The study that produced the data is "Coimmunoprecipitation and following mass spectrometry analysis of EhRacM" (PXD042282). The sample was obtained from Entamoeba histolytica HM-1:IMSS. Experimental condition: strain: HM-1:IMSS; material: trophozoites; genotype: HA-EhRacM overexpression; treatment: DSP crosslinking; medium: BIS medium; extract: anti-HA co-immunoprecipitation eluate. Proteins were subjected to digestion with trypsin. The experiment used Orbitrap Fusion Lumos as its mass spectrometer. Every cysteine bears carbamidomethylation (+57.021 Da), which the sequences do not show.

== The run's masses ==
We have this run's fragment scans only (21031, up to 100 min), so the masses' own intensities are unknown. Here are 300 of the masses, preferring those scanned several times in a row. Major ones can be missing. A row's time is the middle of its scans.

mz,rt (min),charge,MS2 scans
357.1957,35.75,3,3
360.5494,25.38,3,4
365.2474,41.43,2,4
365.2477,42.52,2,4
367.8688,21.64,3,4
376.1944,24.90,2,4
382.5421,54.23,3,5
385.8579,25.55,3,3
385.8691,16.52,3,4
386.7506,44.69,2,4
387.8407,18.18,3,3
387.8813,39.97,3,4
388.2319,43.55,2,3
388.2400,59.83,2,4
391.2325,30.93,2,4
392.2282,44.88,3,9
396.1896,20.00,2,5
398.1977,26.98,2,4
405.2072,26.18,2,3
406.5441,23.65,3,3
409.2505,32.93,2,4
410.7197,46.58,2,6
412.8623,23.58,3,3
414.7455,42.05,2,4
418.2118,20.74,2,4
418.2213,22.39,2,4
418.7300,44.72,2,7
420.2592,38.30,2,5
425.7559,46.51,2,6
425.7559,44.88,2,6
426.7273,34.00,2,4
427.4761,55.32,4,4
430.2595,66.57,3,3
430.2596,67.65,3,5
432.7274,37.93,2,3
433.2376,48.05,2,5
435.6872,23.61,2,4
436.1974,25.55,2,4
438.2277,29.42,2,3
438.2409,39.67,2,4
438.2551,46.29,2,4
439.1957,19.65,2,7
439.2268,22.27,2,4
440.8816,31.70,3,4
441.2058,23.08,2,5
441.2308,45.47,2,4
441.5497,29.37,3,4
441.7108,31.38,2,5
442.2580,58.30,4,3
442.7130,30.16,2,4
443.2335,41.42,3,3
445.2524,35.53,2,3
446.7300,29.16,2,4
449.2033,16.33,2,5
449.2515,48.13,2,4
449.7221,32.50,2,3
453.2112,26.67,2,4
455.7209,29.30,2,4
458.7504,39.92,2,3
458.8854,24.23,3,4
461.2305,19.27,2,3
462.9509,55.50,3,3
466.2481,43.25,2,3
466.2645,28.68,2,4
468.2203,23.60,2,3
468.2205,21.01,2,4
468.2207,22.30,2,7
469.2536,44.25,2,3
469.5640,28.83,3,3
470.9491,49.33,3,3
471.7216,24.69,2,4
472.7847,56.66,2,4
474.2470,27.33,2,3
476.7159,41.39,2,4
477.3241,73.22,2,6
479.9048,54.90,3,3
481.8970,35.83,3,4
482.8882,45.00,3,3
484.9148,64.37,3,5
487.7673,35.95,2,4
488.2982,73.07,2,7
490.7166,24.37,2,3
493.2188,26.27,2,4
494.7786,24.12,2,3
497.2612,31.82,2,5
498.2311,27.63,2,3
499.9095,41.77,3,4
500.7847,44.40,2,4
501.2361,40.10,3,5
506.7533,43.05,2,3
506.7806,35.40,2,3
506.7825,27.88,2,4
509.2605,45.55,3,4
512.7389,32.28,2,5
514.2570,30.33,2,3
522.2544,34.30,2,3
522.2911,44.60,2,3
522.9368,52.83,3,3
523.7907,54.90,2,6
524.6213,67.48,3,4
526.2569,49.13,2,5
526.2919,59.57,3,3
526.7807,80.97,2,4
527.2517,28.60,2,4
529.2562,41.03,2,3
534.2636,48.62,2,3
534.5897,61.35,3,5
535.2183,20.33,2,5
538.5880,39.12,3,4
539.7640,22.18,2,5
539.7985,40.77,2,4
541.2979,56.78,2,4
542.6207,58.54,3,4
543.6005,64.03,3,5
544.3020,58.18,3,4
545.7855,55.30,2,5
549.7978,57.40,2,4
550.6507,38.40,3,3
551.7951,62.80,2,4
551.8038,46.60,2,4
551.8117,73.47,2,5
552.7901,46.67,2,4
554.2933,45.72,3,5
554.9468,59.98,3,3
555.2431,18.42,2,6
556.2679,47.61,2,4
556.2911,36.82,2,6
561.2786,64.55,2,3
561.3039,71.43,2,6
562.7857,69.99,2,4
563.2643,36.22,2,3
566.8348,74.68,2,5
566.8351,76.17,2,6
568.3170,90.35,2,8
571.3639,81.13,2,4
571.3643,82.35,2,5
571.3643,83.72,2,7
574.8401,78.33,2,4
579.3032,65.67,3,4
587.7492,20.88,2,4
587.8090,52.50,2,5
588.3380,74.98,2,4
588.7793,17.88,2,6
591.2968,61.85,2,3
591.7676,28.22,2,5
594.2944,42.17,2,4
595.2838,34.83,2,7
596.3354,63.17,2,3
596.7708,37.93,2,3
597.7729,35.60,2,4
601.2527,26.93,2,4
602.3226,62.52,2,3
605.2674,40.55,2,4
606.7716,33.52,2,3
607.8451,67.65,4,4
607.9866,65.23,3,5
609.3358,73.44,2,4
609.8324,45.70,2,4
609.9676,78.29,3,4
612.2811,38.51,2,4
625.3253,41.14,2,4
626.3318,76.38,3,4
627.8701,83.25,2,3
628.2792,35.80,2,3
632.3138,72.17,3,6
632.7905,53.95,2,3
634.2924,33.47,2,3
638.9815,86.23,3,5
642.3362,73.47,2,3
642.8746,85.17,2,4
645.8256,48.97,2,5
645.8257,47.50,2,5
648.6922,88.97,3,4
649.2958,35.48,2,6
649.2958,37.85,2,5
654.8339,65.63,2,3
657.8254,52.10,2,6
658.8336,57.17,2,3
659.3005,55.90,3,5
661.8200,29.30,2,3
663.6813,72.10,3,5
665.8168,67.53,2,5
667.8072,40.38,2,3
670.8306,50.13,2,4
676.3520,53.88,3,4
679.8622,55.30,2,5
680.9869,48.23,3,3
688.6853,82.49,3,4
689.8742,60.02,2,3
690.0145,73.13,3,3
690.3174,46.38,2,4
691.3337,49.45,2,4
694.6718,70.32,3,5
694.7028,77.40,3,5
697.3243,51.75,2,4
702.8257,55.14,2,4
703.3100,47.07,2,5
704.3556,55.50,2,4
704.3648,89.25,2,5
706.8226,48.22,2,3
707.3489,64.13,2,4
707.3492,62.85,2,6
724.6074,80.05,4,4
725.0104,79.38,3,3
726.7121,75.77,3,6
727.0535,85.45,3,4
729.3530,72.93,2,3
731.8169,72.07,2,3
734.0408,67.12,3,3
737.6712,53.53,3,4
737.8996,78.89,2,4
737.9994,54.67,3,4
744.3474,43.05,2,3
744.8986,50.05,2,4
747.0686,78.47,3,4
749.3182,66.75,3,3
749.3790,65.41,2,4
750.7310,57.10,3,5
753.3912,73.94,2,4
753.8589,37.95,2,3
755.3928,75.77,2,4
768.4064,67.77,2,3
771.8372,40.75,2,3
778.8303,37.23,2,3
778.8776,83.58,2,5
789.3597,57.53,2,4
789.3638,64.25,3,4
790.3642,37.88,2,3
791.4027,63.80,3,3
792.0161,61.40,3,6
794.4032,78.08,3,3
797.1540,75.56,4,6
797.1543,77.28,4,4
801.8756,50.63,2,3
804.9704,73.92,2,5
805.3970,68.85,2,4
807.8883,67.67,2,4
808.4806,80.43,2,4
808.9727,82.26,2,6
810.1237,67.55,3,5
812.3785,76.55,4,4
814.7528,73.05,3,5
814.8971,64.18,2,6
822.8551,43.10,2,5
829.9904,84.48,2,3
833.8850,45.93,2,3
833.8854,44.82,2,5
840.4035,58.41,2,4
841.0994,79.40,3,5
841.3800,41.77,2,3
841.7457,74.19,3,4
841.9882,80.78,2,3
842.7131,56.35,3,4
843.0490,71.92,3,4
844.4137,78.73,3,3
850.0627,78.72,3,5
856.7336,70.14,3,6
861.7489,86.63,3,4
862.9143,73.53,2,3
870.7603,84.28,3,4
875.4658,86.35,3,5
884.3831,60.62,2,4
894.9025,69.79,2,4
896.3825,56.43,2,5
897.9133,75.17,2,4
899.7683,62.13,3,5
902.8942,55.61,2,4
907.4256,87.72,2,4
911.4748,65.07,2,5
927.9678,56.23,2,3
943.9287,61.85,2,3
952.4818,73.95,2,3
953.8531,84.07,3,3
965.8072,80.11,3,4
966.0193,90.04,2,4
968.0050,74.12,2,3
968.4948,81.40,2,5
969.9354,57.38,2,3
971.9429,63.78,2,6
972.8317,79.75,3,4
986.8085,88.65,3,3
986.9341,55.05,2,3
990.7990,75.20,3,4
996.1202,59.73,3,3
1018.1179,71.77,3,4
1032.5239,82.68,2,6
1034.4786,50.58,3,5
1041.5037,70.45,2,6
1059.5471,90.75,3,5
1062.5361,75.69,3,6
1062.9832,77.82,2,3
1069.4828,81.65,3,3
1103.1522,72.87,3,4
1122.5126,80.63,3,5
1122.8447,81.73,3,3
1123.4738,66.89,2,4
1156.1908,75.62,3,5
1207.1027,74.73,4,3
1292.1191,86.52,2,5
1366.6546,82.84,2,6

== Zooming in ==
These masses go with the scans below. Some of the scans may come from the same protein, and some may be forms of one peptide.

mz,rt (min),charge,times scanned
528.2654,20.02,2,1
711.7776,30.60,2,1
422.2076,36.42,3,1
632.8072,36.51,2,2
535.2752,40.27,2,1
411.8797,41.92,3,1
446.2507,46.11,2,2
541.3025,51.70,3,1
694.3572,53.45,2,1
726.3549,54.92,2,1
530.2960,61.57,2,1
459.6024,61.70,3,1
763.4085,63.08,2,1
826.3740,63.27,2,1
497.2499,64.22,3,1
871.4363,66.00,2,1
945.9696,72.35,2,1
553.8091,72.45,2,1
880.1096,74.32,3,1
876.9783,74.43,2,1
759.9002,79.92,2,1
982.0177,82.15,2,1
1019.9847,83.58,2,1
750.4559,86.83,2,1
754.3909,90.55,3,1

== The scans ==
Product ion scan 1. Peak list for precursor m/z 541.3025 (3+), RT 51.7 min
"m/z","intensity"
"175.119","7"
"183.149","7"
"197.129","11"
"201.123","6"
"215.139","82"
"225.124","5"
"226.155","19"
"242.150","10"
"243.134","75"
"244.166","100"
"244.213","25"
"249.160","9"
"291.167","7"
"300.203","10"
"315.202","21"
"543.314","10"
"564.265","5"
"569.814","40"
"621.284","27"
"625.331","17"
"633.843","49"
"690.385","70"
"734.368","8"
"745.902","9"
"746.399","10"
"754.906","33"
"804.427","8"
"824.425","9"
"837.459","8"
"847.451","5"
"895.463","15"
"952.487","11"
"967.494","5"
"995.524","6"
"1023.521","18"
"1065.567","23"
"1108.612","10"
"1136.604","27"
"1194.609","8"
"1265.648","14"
First choice: LEIQGGIRPDVEAPK
ID confidence: confident, 99%
Other contenders: nothing close
Source protein: Uncharacterized protein (EHI_123280, C4MAL8)
Peaks accounted for: 244.17 [y2], 315.20 [y3], 543.31 [y5], 569.81 [y11^2], 633.84 [y12^2], 690.39 [y13^2], 754.91 [y14^2], 243.13 [b2], 226.16 [y2-H2O], 625.33 [y12-NH3^2], 745.90 [y14-H2O^2], 746.40 [y14-NH3^2], 225.12 [b2-H2O], 215.14 [a2], 242.15 [internal-IQ]
Likely interfering peptide: SKPITVM[Oxidation]LLGSGESGK [z=3] - 291.17 [y3], 564.27 [y6], 621.28 [y7], 734.37 [y8], 847.45 [y9], 1194.61 [y12]

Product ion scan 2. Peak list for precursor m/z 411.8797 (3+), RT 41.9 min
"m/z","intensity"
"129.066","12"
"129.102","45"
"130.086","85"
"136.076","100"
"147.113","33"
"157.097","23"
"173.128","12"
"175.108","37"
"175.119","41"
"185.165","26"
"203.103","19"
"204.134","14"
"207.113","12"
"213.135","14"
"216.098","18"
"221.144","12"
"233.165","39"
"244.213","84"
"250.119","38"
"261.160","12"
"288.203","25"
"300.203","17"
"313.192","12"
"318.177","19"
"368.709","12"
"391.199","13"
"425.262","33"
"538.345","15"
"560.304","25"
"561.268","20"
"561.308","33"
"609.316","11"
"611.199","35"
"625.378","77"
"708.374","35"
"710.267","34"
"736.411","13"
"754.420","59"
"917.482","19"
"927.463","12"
First choice: TTNYESIHLR
ID confidence: confident, 99%
Other contenders: nothing close
Source protein: Ras guanine nucleotide exchange factor, putative (EHI_023270, C4LUN8)
Peaks accounted for: 175.12 [y1], 288.20 [y2], 425.26 [y3], 213.14 [y3^2], 538.35 [y4], 625.38 [y5], 313.19 [y5^2], 754.42 [y6], 917.48 [y7], 203.10 [b2], 261.16 [y4-NH3^2], 736.41 [y6-H2O], 368.71 [y6-H2O^2], 175.11 [a2], 216.10 [internal-TN], 136.08 [Imm-Y]

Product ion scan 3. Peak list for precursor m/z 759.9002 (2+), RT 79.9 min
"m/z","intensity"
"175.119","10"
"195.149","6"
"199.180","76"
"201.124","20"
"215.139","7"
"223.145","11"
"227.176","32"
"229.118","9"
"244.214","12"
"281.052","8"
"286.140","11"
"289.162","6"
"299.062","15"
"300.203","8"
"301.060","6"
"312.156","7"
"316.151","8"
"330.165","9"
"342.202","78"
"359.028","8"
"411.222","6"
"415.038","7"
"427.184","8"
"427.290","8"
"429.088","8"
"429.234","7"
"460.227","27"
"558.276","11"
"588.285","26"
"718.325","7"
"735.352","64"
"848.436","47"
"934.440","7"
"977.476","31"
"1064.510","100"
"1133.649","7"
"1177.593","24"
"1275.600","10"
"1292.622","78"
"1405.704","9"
First choice: IIDISELFQGNNR
ID confidence: confident, 99%
Other contenders: nothing close
Source protein: Retinoblatoma-binding protein 6, putative (EHI_014000, C4LXP1)
Peaks accounted for: 175.12 [y1], 289.16 [y2], 460.23 [y4], 588.29 [y5], 735.35 [y6], 848.44 [y7], 977.48 [y8], 1064.51 [y9], 1177.59 [y10], 1292.62 [y11], 1405.70 [y12], 227.18 [b2], 342.20 [b3], 718.33 [y6-NH3], 1275.60 [y11-NH3], 199.18 [a2], 201.12 [internal-IS], 229.12 [internal-ID], 312.16 [internal-ISE-H2O], 316.15 [internal-DIS], 330.17 [internal-ISE], 429.23 [internal-IDIS]

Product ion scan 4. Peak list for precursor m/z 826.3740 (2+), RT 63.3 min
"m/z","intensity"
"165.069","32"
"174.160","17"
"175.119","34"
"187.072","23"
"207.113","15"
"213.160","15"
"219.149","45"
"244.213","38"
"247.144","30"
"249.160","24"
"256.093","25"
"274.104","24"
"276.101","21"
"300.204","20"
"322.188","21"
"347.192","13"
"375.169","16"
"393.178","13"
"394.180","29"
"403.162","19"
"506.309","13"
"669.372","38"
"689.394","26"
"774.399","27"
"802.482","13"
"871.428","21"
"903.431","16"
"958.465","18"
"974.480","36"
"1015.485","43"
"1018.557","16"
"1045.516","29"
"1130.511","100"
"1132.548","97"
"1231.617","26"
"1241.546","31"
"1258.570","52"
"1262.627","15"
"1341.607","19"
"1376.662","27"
First choice: FVM[Oxidation]QN[Deamidated]GSSDYAIFR
ID confidence: confident, 99%
Other contenders: nothing close
Source protein: Uncharacterized protein (EHI_123280, C4MAL8)
Peaks accounted for: 175.12 [y1], 322.19 [y2], 506.31 [y4], 669.37 [y5], 871.43 [y7], 958.47 [y8], 1015.49 [y9], 1130.51 [y10], 1258.57 [y11], 247.14 [b2], 394.18 [b3], 1241.55 [y11-NH3], 1341.61 [y12-CH4SO], 219.15 [a2], 276.10 [internal-M[Oxidation]Q], 375.17 [internal-VM[Oxidation]Q]

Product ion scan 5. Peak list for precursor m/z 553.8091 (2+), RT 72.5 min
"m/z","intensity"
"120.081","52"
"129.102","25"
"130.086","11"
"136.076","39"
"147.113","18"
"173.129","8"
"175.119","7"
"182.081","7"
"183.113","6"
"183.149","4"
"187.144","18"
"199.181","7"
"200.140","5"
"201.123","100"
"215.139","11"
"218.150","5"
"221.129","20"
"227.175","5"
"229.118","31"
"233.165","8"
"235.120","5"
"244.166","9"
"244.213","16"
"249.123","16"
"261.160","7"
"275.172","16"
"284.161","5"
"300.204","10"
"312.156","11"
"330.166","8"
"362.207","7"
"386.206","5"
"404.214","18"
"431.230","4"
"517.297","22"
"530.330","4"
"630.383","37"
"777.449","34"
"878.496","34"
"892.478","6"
First choice: DLTFIIEGAK
ID confidence: confident, 99%
Other contenders: nothing close
Source protein: Ras guanine nucleotide exchange factor, putative (EHI_023270, C4LUN8)
Peaks accounted for: 147.11 [y1], 218.15 [y2], 275.17 [y3], 404.21 [y4], 517.30 [y5], 630.38 [y6], 777.45 [y7], 878.50 [y8], 229.12 [b2], 330.17 [b3], 129.10 [y1-H2O], 130.09 [y1-NH3], 200.14 [y2-H2O], 386.21 [y4-H2O], 312.16 [b3-H2O], 201.12 [a2], 187.14 [internal-LT-CO], 199.18 [internal-II-CO], 215.14 [internal-LT], 221.13 [internal-TF-CO], 227.18 [internal-II], 233.17 [internal-FI-CO], 249.12 [internal-TF], 261.16 [internal-FI], 362.21 [internal-LTF], 120.08 [Imm-F]

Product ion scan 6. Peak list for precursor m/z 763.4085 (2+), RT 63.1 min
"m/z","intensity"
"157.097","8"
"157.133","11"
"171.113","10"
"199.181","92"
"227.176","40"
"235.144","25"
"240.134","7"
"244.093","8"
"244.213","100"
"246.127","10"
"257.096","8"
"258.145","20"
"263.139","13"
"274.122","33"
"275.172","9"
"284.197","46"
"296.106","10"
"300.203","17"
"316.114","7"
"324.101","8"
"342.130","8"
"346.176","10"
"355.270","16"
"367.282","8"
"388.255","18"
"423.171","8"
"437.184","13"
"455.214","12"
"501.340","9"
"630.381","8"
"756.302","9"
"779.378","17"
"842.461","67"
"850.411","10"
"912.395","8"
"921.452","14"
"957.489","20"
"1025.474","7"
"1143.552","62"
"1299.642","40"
First choice: LIGVGEDPDEIIQK
ID confidence: confident, 99%
Other contenders: nothing close
Source protein: Retinoblatoma-binding protein 6, putative (EHI_014000, C4LXP1)
Peaks accounted for: 275.17 [y2], 388.26 [y3], 501.34 [y4], 630.38 [y5], 842.46 [y7], 957.49 [y8], 1143.55 [y10], 1299.64 [y12], 227.18 [b2], 284.20 [b3], 1025.47 [b10], 258.15 [y2-NH3], 199.18 [a2], 157.10 [internal-GV], 171.11 [internal-IG], 342.13 [internal-EDP], 455.21 [internal-PDEI]

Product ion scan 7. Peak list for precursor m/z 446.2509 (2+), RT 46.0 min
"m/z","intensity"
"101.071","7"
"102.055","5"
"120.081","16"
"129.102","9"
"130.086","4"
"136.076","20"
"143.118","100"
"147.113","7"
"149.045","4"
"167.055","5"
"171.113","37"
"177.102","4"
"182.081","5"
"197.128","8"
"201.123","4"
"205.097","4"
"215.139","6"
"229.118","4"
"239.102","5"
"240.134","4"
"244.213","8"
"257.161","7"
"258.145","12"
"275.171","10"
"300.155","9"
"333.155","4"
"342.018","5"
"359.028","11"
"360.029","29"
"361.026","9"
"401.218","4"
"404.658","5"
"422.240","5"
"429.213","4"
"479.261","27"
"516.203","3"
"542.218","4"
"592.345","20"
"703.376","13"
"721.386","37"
First choice: AVEIGFQK
ID confidence: confident, 99%
Other contenders: nothing close
Source protein: Ribosomal protein S29, putative (EHI_030070, C4LW10)
Peaks accounted for: 147.11 [y1], 275.17 [y2], 422.24 [y3], 479.26 [y4], 240.13 [y4^2], 592.35 [y5], 721.39 [y6], 171.11 [b2], 300.16 [b3], 129.10 [y1-H2O], 130.09 [y1-NH3], 257.16 [y2-H2O], 258.15 [y2-NH3], 703.38 [y6-H2O], 143.12 [a2], 177.10 [internal-GF-CO], 201.12 [internal-VE-CO], 205.10 [internal-GF], 229.12 [internal-VE], 333.16 [internal-GFQ], 101.07 [Imm-Q], 102.06 [Imm-E], 120.08 [Imm-F]

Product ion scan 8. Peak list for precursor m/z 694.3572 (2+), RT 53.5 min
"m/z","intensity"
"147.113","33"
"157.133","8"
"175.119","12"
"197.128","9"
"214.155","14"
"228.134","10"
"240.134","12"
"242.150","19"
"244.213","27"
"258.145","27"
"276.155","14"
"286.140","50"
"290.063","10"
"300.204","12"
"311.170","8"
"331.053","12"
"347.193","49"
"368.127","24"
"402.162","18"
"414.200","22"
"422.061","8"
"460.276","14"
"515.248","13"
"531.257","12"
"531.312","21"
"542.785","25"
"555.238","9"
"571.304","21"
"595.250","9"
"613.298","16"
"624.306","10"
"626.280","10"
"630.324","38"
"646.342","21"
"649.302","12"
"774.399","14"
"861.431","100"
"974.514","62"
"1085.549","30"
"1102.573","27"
First choice: DGIQLSQDAIAEK
ID confidence: confident, 99%
Other contenders: nothing close
Source protein: Thioredoxin (EHI_182480, C4LVA3)
Peaks accounted for: 147.11 [y1], 276.16 [y2], 347.19 [y3], 460.28 [y4], 531.31 [y5], 646.34 [y6], 774.40 [y7], 861.43 [y8], 974.51 [y9], 1102.57 [y10], 286.14 [b3], 414.20 [b4], 1085.55 [y10-NH3], 542.79 [y10-H2O^2], 258.15 [a3], 214.16 [internal-IQ-CO], 242.15 [internal-IQ], 402.16 [internal-SQDA]

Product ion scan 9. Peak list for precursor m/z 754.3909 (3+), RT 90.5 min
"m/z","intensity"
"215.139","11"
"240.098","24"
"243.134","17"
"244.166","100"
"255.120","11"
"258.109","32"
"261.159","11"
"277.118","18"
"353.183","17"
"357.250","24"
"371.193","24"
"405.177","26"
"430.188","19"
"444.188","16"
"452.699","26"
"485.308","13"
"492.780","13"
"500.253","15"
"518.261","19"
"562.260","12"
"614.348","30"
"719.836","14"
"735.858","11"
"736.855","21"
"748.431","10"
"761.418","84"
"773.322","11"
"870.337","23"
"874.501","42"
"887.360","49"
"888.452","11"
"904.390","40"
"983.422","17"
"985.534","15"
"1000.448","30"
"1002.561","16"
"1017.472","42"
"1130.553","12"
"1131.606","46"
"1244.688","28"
First choice: VGQNYNNNIIEQLFEQLPK
ID confidence: confident, 99%
Other contenders: nothing close
Source protein: Uncharacterized protein (EHI_123280, C4MAL8)
Peaks accounted for: 244.17 [y2], 357.25 [y3], 485.31 [y4], 614.35 [y5], 761.42 [y6], 874.50 [y7], 1002.56 [y8], 1131.61 [y9], 1244.69 [y10], 562.26 [b5], 904.39 [b8], 1017.47 [b9], 1130.55 [b10], 985.53 [y8-NH3], 492.78 [y8-H2O^2], 773.32 [b7-NH3], 887.36 [b8-NH3], 1000.45 [b9-NH3], 215.14 [internal-IE-CO], 240.10 [internal-EQ-H2O], 243.13 [internal-IE], 258.11 [internal-EQ], 261.16 [internal-LF], 277.12 [internal-FE], 353.18 [internal-IEQ-H2O], 371.19 [internal-IEQ], 405.18 [internal-FEQ], 518.26 [internal-EQLF]

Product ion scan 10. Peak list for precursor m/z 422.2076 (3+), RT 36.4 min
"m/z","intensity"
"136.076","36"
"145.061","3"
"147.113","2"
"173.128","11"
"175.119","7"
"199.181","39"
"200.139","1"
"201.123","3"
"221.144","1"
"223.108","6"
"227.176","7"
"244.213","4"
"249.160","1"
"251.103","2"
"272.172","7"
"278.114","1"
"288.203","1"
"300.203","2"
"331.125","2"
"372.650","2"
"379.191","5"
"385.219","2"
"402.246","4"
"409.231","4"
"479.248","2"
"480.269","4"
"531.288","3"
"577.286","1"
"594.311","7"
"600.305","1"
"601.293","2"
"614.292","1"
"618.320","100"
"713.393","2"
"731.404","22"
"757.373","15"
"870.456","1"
First choice: GSYSIYNAHPR
ID confidence: confident, 99%
Other contenders: nothing close
Source protein: Ribosomal protein S29, putative (EHI_030070, C4LW10)
Peaks accounted for: 175.12 [y1], 272.17 [y2], 409.23 [y3], 480.27 [y4], 594.31 [y5], 757.37 [y6], 379.19 [y6^2], 870.46 [y7], 479.25 [y8^2], 145.06 [b2], 577.29 [y5-NH3], 136.08 [Imm-Y]
Likely interfering peptide: IISENLR [z=2] - 227.18 [b2], 288.20 [y2], 402.25 [y3], 531.29 [y4], 618.32 [y5], 731.40 [y6]

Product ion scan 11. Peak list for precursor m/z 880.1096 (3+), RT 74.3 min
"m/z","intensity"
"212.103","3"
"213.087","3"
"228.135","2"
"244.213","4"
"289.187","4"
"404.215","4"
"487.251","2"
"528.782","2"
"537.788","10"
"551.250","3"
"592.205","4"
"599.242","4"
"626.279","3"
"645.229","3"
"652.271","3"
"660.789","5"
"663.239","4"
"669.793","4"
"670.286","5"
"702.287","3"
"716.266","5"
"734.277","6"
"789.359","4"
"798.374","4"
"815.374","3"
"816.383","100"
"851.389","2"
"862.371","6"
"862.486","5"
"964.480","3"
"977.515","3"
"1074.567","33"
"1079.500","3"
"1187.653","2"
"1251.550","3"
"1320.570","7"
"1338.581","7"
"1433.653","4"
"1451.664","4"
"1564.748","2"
First choice: LNELHDELDGDSLIPDTSTAELLK
ID confidence: probable, 90%
Other contenders: nothing close
Source protein: Ras guanine nucleotide exchange factor, putative (EHI_023270, C4LUN8)
Peaks accounted for: 862.49 [y8], 977.52 [y9], 1074.57 [y10], 537.79 [y10^2], 1187.65 [y11], 228.14 [b2], 851.39 [b7], 964.48 [b8], 1079.50 [b9], 1251.55 [b11], 626.28 [b11^2], 1338.58 [b12], 669.79 [b12^2], 1451.66 [b13], 1564.75 [b14], 528.78 [y10-H2O^2], 1320.57 [b12-H2O], 660.79 [b12-H2O^2], 1433.65 [b13-H2O]

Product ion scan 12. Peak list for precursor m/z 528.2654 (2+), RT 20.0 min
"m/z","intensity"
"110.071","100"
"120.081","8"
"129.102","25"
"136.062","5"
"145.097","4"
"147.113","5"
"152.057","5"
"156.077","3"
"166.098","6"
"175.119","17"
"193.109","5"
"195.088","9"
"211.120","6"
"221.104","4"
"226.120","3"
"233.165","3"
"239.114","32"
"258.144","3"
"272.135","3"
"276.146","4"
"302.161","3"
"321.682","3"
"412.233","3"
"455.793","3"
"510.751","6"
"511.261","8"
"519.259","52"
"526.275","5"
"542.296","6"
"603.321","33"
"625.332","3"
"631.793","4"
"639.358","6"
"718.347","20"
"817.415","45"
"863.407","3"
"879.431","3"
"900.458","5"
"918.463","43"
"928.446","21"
First choice: HTVDGGSLNR
ID confidence: confident, 99%
Other contenders: nothing close
Source protein: Ras guanine nucleotide exchange factor, putative (EHI_023270, C4LUN8)
Peaks accounted for: 175.12 [y1], 603.32 [y6], 302.16 [y6^2], 718.35 [y7], 817.42 [y8], 918.46 [y9], 239.11 [b2], 272.14 [y2-NH3], 900.46 [y9-H2O], 221.10 [b2-H2O], 863.41 [b9-H2O], 211.12 [a2], 519.26 [precursor-H2O^2], 258.14 [internal-GSL], 110.07 [Imm-H]
Likely interfering peptide: KIQDGM[Oxidation]QEINHQK [z=3] - 147.11 [y1], 412.23 [y3], 526.28 [y4], 542.30 [b5], 639.36 [y5]

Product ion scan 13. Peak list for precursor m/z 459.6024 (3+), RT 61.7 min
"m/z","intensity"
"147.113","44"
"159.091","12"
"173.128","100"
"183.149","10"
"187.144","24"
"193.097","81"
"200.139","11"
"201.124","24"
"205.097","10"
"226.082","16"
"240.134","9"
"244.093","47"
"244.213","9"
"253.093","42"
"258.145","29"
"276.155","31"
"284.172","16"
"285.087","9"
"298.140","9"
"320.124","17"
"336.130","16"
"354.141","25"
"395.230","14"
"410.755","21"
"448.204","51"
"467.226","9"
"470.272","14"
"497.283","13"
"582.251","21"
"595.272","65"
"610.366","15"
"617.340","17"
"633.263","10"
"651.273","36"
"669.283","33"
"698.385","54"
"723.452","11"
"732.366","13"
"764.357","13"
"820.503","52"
First choice: SLENIPLINVHK
ID confidence: confident, 99%
Other contenders: nothing close
Source protein: Uncharacterized protein (EHI_123280, C4MAL8)
Peaks accounted for: 147.11 [y1], 284.17 [y2], 497.28 [y4], 610.37 [y5], 723.45 [y6], 820.50 [y7], 410.76 [y7^2], 201.12 [b2], 173.13 [a2]
Likely interfering peptide: DHTLDSLFGDEK [z=3] - 253.09 [b2], 276.16 [y2], 354.14 [b3], 448.20 [y4], 467.23 [b4], 582.25 [b5], 595.27 [y5], 669.28 [b6]

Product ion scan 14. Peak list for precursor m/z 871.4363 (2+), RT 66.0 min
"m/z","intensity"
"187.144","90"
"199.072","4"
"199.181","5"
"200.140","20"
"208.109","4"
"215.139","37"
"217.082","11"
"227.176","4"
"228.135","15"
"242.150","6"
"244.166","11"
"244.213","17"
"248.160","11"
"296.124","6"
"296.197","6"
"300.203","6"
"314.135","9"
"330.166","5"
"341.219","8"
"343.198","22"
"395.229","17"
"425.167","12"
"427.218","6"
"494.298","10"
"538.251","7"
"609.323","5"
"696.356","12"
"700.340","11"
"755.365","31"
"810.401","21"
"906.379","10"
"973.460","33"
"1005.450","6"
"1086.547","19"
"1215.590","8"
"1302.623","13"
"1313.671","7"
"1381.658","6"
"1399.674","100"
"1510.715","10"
First choice: TIQPSELYNSDVFTK
ID confidence: confident, 99%
Other contenders: nothing close
Source protein: Ras guanine nucleotide exchange factor, putative (EHI_023270, C4LUN8)
Peaks accounted for: 248.16 [y2], 395.23 [y3], 494.30 [y4], 609.32 [y5], 696.36 [y6], 810.40 [y7], 973.46 [y8], 1086.55 [y9], 1215.59 [y10], 1302.62 [y11], 1399.67 [y12], 700.34 [y12^2], 215.14 [b2], 343.20 [b3], 1381.66 [y12-H2O], 1510.72 [y13-NH3], 755.37 [y13-H2O^2], 187.14 [a2], 199.07 [internal-SE-H2O], 217.08 [internal-SE], 242.15 [internal-IQ], 296.12 [internal-PSE-H2O], 314.14 [internal-PSE], 330.17 [internal-SEL], 427.22 [internal-PSEL]

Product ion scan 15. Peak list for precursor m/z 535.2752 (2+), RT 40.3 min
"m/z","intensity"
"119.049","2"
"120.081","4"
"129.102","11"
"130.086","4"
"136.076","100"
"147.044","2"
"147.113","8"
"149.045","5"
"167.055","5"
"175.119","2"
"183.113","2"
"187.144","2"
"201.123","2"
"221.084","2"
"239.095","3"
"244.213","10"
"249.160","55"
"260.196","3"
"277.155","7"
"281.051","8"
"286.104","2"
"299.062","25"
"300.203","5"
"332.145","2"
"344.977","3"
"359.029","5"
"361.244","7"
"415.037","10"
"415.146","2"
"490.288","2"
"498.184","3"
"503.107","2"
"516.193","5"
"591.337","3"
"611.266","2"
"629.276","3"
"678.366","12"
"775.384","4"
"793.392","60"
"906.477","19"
First choice: YLDSTETLK
ID confidence: confident, 99%
Other contenders: nothing close
Source protein: Uncharacterized protein (EHI_123280, C4MAL8)
Peaks accounted for: 147.11 [y1], 260.20 [y2], 361.24 [y3], 490.29 [y4], 591.34 [y5], 678.37 [y6], 793.39 [y7], 906.48 [y8], 277.16 [b2], 129.10 [y1-H2O], 130.09 [y1-NH3], 775.38 [y7-H2O], 249.16 [a2], 332.15 [internal-TET], 136.08 [Imm-Y]

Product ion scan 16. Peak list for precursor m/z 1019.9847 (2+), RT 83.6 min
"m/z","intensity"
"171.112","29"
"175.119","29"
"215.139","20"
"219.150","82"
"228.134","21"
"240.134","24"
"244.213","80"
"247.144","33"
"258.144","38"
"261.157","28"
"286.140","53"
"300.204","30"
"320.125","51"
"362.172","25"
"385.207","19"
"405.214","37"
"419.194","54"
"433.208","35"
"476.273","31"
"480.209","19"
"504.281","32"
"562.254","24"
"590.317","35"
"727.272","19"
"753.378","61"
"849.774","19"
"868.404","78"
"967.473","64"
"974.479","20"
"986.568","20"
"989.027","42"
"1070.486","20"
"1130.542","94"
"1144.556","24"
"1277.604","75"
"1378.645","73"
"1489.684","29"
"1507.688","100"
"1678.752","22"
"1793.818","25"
First choice: VFDGIETFYVDYNSLEK
ID confidence: confident, 99%
Other contenders: nothing close
Source protein: Uncharacterized protein (EHI_123280, C4MAL8)
Peaks accounted for: 476.27 [y4], 590.32 [y5], 753.38 [y6], 868.40 [y7], 967.47 [y8], 1130.54 [y9], 1277.60 [y10], 1378.65 [y11], 1507.69 [y12], 247.14 [b2], 362.17 [b3], 419.19 [b4], 258.14 [y2-H2O], 1489.68 [y12-H2O], 219.15 [a2], 171.11 [internal-GI], 286.14 [internal-DGI], 320.13 [internal-FDG], 433.21 [internal-FDGI]

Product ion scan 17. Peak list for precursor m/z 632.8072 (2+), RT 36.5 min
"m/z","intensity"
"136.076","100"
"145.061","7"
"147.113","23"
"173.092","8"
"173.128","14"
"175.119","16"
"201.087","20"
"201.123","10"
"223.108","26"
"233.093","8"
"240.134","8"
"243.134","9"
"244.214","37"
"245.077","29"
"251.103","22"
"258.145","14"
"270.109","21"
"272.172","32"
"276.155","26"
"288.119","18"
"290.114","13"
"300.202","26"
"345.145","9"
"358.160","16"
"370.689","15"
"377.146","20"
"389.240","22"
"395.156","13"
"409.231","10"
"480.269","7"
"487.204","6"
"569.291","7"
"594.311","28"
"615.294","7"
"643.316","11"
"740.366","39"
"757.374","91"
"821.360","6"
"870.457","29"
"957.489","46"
The same neutral mass as scan 10, at another charge and at about the same time. Shared peaks include that scan's b2, y1, y2, y3, y4, y5, y6 and y7.
First choice: GSYSIYNAHPR
ID confidence: confident, 99%
Other contenders: nothing close
Source protein: Ribosomal protein S29, putative (EHI_030070, C4LW10)
Peaks accounted for: 175.12 [y1], 272.17 [y2], 409.23 [y3], 480.27 [y4], 594.31 [y5], 757.37 [y6], 870.46 [y7], 957.49 [y8], 145.06 [b2], 395.16 [b4], 290.11 [b3-H2O], 377.15 [b4-H2O], 173.13 [internal-SI-CO], 201.12 [internal-SI], 223.11 [internal-SY-CO], 233.09 [internal-SY-H2O], 251.10 [internal-SY], 136.08 [Imm-Y]

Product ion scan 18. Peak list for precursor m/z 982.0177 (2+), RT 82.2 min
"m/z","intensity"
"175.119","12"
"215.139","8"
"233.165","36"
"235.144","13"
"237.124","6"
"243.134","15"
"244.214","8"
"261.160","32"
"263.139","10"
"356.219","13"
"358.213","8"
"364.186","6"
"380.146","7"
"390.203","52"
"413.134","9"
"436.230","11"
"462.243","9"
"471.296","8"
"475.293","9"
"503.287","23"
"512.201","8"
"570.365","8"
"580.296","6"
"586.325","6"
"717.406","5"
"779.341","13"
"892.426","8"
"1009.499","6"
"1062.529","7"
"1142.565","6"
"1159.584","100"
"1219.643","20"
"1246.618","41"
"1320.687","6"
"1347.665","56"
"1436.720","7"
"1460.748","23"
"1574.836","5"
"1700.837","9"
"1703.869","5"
First choice: FIELLTSPGLINNDFNR
ID confidence: confident, 99%
Other contenders: nothing close
Source protein: Ras guanine nucleotide exchange factor, putative (EHI_023270, C4LUN8)
Peaks accounted for: 175.12 [y1], 436.23 [y3], 779.34 [y6], 892.43 [y7], 1062.53 [y9], 1159.58 [y10], 580.30 [y10^2], 1246.62 [y11], 1347.67 [y12], 1460.75 [y13], 261.16 [b2], 390.20 [b3], 503.29 [b4], 1142.57 [y10-NH3], 233.17 [a2], 475.29 [a4], 215.14 [internal-LT], 243.13 [internal-IE], 356.22 [internal-IEL]

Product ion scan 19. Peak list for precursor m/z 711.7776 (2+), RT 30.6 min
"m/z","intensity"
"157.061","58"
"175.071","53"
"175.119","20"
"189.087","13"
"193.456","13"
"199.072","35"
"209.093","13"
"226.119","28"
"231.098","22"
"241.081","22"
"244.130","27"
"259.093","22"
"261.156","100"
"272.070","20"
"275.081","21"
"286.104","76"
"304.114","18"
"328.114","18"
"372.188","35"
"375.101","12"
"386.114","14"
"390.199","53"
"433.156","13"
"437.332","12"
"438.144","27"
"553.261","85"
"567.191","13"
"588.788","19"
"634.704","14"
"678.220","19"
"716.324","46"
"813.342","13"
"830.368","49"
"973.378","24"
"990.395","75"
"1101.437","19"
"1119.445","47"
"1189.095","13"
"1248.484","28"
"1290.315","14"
First choice: SSEECNYYENK
ID confidence: confident, 99%
Other contenders: nothing close
Source protein: Ras guanine nucleotide exchange factor, putative (EHI_023270, C4LUN8)
Peaks accounted for: 261.16 [y2], 390.20 [y3], 553.26 [y4], 716.32 [y5], 830.37 [y6], 990.40 [y7], 1119.45 [y8], 1248.48 [y9], 175.07 [b2], 304.11 [b3], 433.16 [b4], 244.13 [y2-NH3], 372.19 [y3-H2O], 813.34 [y6-NH3], 973.38 [y7-NH3], 1101.44 [y8-H2O], 157.06 [b2-H2O], 286.10 [b3-H2O], 231.10 [internal-EE-CO], 241.08 [internal-EE-H2O], 259.09 [internal-EE], 275.08 [internal-CN], 438.14 [internal-CNY]

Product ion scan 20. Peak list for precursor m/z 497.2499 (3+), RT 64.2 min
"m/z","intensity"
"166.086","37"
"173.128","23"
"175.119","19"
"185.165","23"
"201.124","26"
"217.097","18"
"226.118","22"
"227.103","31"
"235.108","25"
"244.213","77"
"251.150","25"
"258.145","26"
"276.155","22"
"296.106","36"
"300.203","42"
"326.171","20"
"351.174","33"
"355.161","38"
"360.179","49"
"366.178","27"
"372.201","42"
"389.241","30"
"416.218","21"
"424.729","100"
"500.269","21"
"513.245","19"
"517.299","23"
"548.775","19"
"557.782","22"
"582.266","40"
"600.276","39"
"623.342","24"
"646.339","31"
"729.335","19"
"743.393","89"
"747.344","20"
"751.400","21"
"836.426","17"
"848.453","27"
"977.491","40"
First choice: FDIHSFPEQLEK
ID confidence: confident, 99%
Other contenders: nothing close
Source protein: Thioredoxin (EHI_182480, C4LVA3)
Peaks accounted for: 276.16 [y2], 389.24 [y3], 517.30 [y4], 646.34 [y5], 743.39 [y6], 372.20 [y6^2], 977.49 [y8], 557.78 [y9^2], 513.25 [b4], 600.28 [b5], 747.34 [b6], 258.15 [y2-H2O], 500.27 [y4-NH3], 548.78 [y9-H2O^2], 582.27 [b5-H2O], 729.34 [b6-H2O], 235.11 [a2], 227.10 [internal-PE], 251.15 [internal-IH], 355.16 [internal-PEQ], 366.18 [internal-DIH]

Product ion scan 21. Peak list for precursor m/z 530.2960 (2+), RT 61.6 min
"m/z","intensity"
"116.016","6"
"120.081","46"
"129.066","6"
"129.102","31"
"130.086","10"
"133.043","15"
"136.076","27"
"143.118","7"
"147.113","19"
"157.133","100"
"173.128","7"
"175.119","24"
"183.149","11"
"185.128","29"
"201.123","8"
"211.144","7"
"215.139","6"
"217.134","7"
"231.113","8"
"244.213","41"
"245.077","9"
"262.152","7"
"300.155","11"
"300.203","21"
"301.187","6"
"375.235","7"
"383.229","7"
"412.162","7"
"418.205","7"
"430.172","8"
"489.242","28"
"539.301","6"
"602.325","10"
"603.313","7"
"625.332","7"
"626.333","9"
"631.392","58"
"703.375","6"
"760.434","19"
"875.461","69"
First choice: AIDEPIVFR
ID confidence: confident, 99%
Other contenders: nothing close
Source protein: Ras guanine nucleotide exchange factor, putative (EHI_023270, C4LUN8)
Peaks accounted for: 175.12 [y1], 631.39 [y5], 760.43 [y6], 875.46 [y7], 185.13 [b2], 300.16 [b3], 157.13 [a2], 183.15 [internal-PI-CO], 211.14 [internal-PI], 245.08 [internal-DE], 120.08 [Imm-F]

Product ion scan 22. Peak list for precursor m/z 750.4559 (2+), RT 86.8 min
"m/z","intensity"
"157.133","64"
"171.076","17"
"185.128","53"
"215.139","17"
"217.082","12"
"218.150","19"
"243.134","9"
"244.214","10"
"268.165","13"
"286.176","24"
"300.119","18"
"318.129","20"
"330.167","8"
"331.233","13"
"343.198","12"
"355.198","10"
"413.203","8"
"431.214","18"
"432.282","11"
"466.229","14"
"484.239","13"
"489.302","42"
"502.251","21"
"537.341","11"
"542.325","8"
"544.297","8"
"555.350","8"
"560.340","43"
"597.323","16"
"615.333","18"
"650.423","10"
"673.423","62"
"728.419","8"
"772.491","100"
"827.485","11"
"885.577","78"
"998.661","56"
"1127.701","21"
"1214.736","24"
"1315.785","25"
First choice: ALTSELIVLAGTIAK
ID confidence: confident, 99%
Other contenders: nothing close
Source protein: Ras guanine nucleotide exchange factor, putative (EHI_023270, C4LUN8)
Peaks accounted for: 218.15 [y2], 331.23 [y3], 432.28 [y4], 489.30 [y5], 560.34 [y6], 673.42 [y7], 772.49 [y8], 885.58 [y9], 998.66 [y10], 1127.70 [y11], 1214.74 [y12], 1315.79 [y13], 185.13 [b2], 286.18 [b3], 502.25 [b5], 615.33 [b6], 728.42 [b7], 827.49 [b8], 542.33 [y6-H2O], 555.35 [y11-H2O^2], 268.17 [b3-H2O], 355.20 [b4-H2O], 484.24 [b5-H2O], 597.32 [b6-H2O], 157.13 [a2], 215.14 [internal-LT], 217.08 [internal-SE], 243.13 [internal-EL], 300.12 [internal-TSE-H2O], 318.13 [internal-TSE], 330.17 [internal-SEL], 343.20 [internal-LAGT], 431.21 [internal-LTSE]

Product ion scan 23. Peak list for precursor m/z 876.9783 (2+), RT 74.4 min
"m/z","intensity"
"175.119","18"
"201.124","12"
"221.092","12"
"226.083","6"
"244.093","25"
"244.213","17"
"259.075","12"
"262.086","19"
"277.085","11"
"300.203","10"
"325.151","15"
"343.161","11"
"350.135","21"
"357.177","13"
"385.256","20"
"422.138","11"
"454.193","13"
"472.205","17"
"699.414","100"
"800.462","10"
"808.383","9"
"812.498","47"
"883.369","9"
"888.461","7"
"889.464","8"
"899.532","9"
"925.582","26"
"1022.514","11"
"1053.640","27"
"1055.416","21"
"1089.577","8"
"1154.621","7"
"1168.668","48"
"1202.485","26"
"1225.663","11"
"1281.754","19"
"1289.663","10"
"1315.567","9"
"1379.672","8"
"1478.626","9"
First choice: EVNELDQIIPNTVIR
ID confidence: probable, 95%
Other contenders: nothing close
Source protein: Retinoblatoma-binding protein 6, putative (EHI_014000, C4LXP1)
Peaks accounted for: 175.12 [y1], 699.41 [y6], 812.50 [y7], 925.58 [y8], 1053.64 [y9], 1168.67 [y10], 1281.75 [y11], 343.16 [b3], 472.21 [b4], 325.15 [b3-H2O], 454.19 [b4-H2O], 201.12 [a2], 226.08 [internal-NE-H2O], 244.09 [internal-NE], 357.18 [internal-NEL]

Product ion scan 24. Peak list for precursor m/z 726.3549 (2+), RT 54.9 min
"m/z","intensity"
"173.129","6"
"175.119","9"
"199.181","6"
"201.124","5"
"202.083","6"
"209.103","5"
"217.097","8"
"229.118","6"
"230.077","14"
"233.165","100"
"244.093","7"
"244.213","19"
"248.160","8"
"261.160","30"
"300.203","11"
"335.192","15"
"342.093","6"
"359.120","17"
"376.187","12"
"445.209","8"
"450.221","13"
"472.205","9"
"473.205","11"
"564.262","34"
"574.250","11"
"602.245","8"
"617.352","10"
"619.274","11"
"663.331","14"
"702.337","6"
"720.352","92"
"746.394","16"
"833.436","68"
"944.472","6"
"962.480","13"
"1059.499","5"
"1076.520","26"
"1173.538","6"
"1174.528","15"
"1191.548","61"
First choice: FLDNELGVNDSTK
ID confidence: confident, 99%
Other contenders: nothing close
Source protein: Ras guanine nucleotide exchange factor, putative (EHI_023270, C4LUN8)
Peaks accounted for: 248.16 [y2], 335.19 [y3], 450.22 [y4], 564.26 [y5], 663.33 [y6], 720.35 [y7], 833.44 [y8], 962.48 [y9], 1076.52 [y10], 1191.55 [y11], 261.16 [b2], 376.19 [b3], 619.27 [b5], 702.34 [y7-H2O], 944.47 [y9-H2O], 1059.50 [y10-NH3], 1173.54 [y11-H2O], 1174.53 [y11-NH3], 473.21 [b4-NH3], 602.25 [b5-NH3], 233.17 [a2], 201.12 [internal-LD-CO], 202.08 [internal-DN-CO], 229.12 [internal-LD], 230.08 [internal-DN], 244.09 [internal-NE], 359.12 [internal-DNE], 472.21 [internal-LDNE]

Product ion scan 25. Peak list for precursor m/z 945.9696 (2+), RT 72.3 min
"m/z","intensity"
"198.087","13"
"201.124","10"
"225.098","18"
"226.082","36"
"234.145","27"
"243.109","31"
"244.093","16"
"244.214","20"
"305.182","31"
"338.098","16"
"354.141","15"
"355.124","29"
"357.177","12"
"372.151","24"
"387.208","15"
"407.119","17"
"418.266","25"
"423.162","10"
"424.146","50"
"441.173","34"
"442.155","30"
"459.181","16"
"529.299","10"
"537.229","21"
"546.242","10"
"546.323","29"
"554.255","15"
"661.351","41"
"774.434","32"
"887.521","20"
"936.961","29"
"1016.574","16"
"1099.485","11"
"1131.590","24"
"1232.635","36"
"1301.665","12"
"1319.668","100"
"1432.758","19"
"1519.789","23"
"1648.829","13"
First choice: QNESISTDEIIDQLASK
ID confidence: confident, 99%
Other contenders: nothing close
Source protein: Ras guanine nucleotide exchange factor, putative (EHI_023270, C4LUN8)
Peaks accounted for: 234.15 [y2], 305.18 [y3], 418.27 [y4], 546.32 [y5], 661.35 [y6], 774.43 [y7], 887.52 [y8], 1131.59 [y10], 1232.64 [y11], 1319.67 [y12], 1432.76 [y13], 1519.79 [y14], 1648.83 [y15], 243.11 [b2], 372.15 [b3], 459.18 [b4], 529.30 [y5-NH3], 1301.67 [y12-H2O], 225.10 [b2-H2O], 226.08 [b2-NH3], 354.14 [b3-H2O], 355.12 [b3-NH3], 441.17 [b4-H2O], 442.16 [b4-NH3], 554.26 [b5-H2O], 1099.49 [b10-H2O], 936.96 [precursor-H2O^2], 201.12 [internal-SI], 244.09 [internal-NE], 357.18 [internal-IDQ]

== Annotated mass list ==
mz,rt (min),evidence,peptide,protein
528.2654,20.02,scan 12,HTVDGGSLNR,"Ras guanine nucleotide exchange factor, putative (C4LUN8)"
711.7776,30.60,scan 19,SSEECNYYENK,"Ras guanine nucleotide exchange factor, putative (C4LUN8)"
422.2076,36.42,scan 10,GSYSIYNAHPR,"Ribosomal protein S29, putative (C4LW10)"
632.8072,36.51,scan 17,GSYSIYNAHPR,"Ribosomal protein S29, putative (C4LW10)"
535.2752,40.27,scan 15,YLDSTETLK,Uncharacterized protein (C4MAL8)
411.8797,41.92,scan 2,TTNYESIHLR,"Ras guanine nucleotide exchange factor, putative (C4LUN8)"
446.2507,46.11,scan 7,AVEIGFQK,"Ribosomal protein S29, putative (C4LW10)"
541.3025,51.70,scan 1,LEIQGGIRPDVEAPK,Uncharacterized protein (C4MAL8)
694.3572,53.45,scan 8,DGIQLSQDAIAEK,Thioredoxin (C4LVA3)
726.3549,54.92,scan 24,FLDNELGVNDSTK,"Ras guanine nucleotide exchange factor, putative (C4LUN8)"
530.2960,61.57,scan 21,AIDEPIVFR,"Ras guanine nucleotide exchange factor, putative (C4LUN8)"
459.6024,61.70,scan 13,SLENIPLINVHK,Uncharacterized protein (C4MAL8)
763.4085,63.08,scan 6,LIGVGEDPDEIIQK,"Retinoblatoma-binding protein 6, putative (C4LXP1)"
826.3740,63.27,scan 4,FVM[Oxidation]QN[Deamidated]GSSDYAIFR,Uncharacterized protein (C4MAL8)
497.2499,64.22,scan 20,FDIHSFPEQLEK,Thioredoxin (C4LVA3)
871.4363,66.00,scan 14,TIQPSELYNSDVFTK,"Ras guanine nucleotide exchange factor, putative (C4LUN8)"
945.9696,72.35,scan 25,QNESISTDEIIDQLASK,"Ras guanine nucleotide exchange factor, putative (C4LUN8)"
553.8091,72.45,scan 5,DLTFIIEGAK,"Ras guanine nucleotide exchange factor, putative (C4LUN8)"
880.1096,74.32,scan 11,LNELHDELDGDSLIPDTSTAELLK,"Ras guanine nucleotide exchange factor, putative (C4LUN8)"
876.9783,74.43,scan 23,EVNELDQIIPNTVIR,"Retinoblatoma-binding protein 6, putative (C4LXP1)"
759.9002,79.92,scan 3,IIDISELFQGNNR,"Retinoblatoma-binding protein 6, putative (C4LXP1)"
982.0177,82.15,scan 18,FIELLTSPGLINNDFNR,"Ras guanine nucleotide exchange factor, putative (C4LUN8)"
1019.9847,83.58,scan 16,VFDGIETFYVDYNSLEK,Uncharacterized protein (C4MAL8)
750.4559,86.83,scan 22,ALTSELIVLAGTIAK,"Ras guanine nucleotide exchange factor, putative (C4LUN8)"
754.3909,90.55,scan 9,VGQNYNNNIIEQLFEQLPK,Uncharacterized protein (C4MAL8)

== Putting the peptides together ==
- Scans 1, 4, 9, 13, 15 and 16: 6 peptides of Uncharacterized protein (EHI_123280, C4MAL8). These scans cover residues 6-14, 59-75, 80-105, 139-157 and 268-282 of its 355 residues.
- Scans 2, 5, 11, 12, 14, 18, 19, 21, 22, 24 and 25: 11 peptides of Ras guanine nucleotide exchange factor, putative (EHI_023270, C4LUN8). These scans cover residues 152-202, 294-302, 372-386, 391-401, 493-519, 612-624, 686-700 and 828-837 of its 910 residues.
- Scans 3, 6 and 23: 3 peptides of Retinoblatoma-binding protein 6, putative (EHI_014000, C4LXP1). These scans cover residues 58-72, 317-329 and 354-367 of its 394 residues.
- Scans 7, 10 and 17: 2 peptides of Ribosomal protein S29, putative (EHI_030070, C4LW10). These scans cover residues 2-12 and 47-54 of its 56 residues.
- Scans 8 and 20: 2 peptides of Thioredoxin (EHI_182480, C4LVA3). These scans cover residues 270-281 and 419-431 of its 531 residues.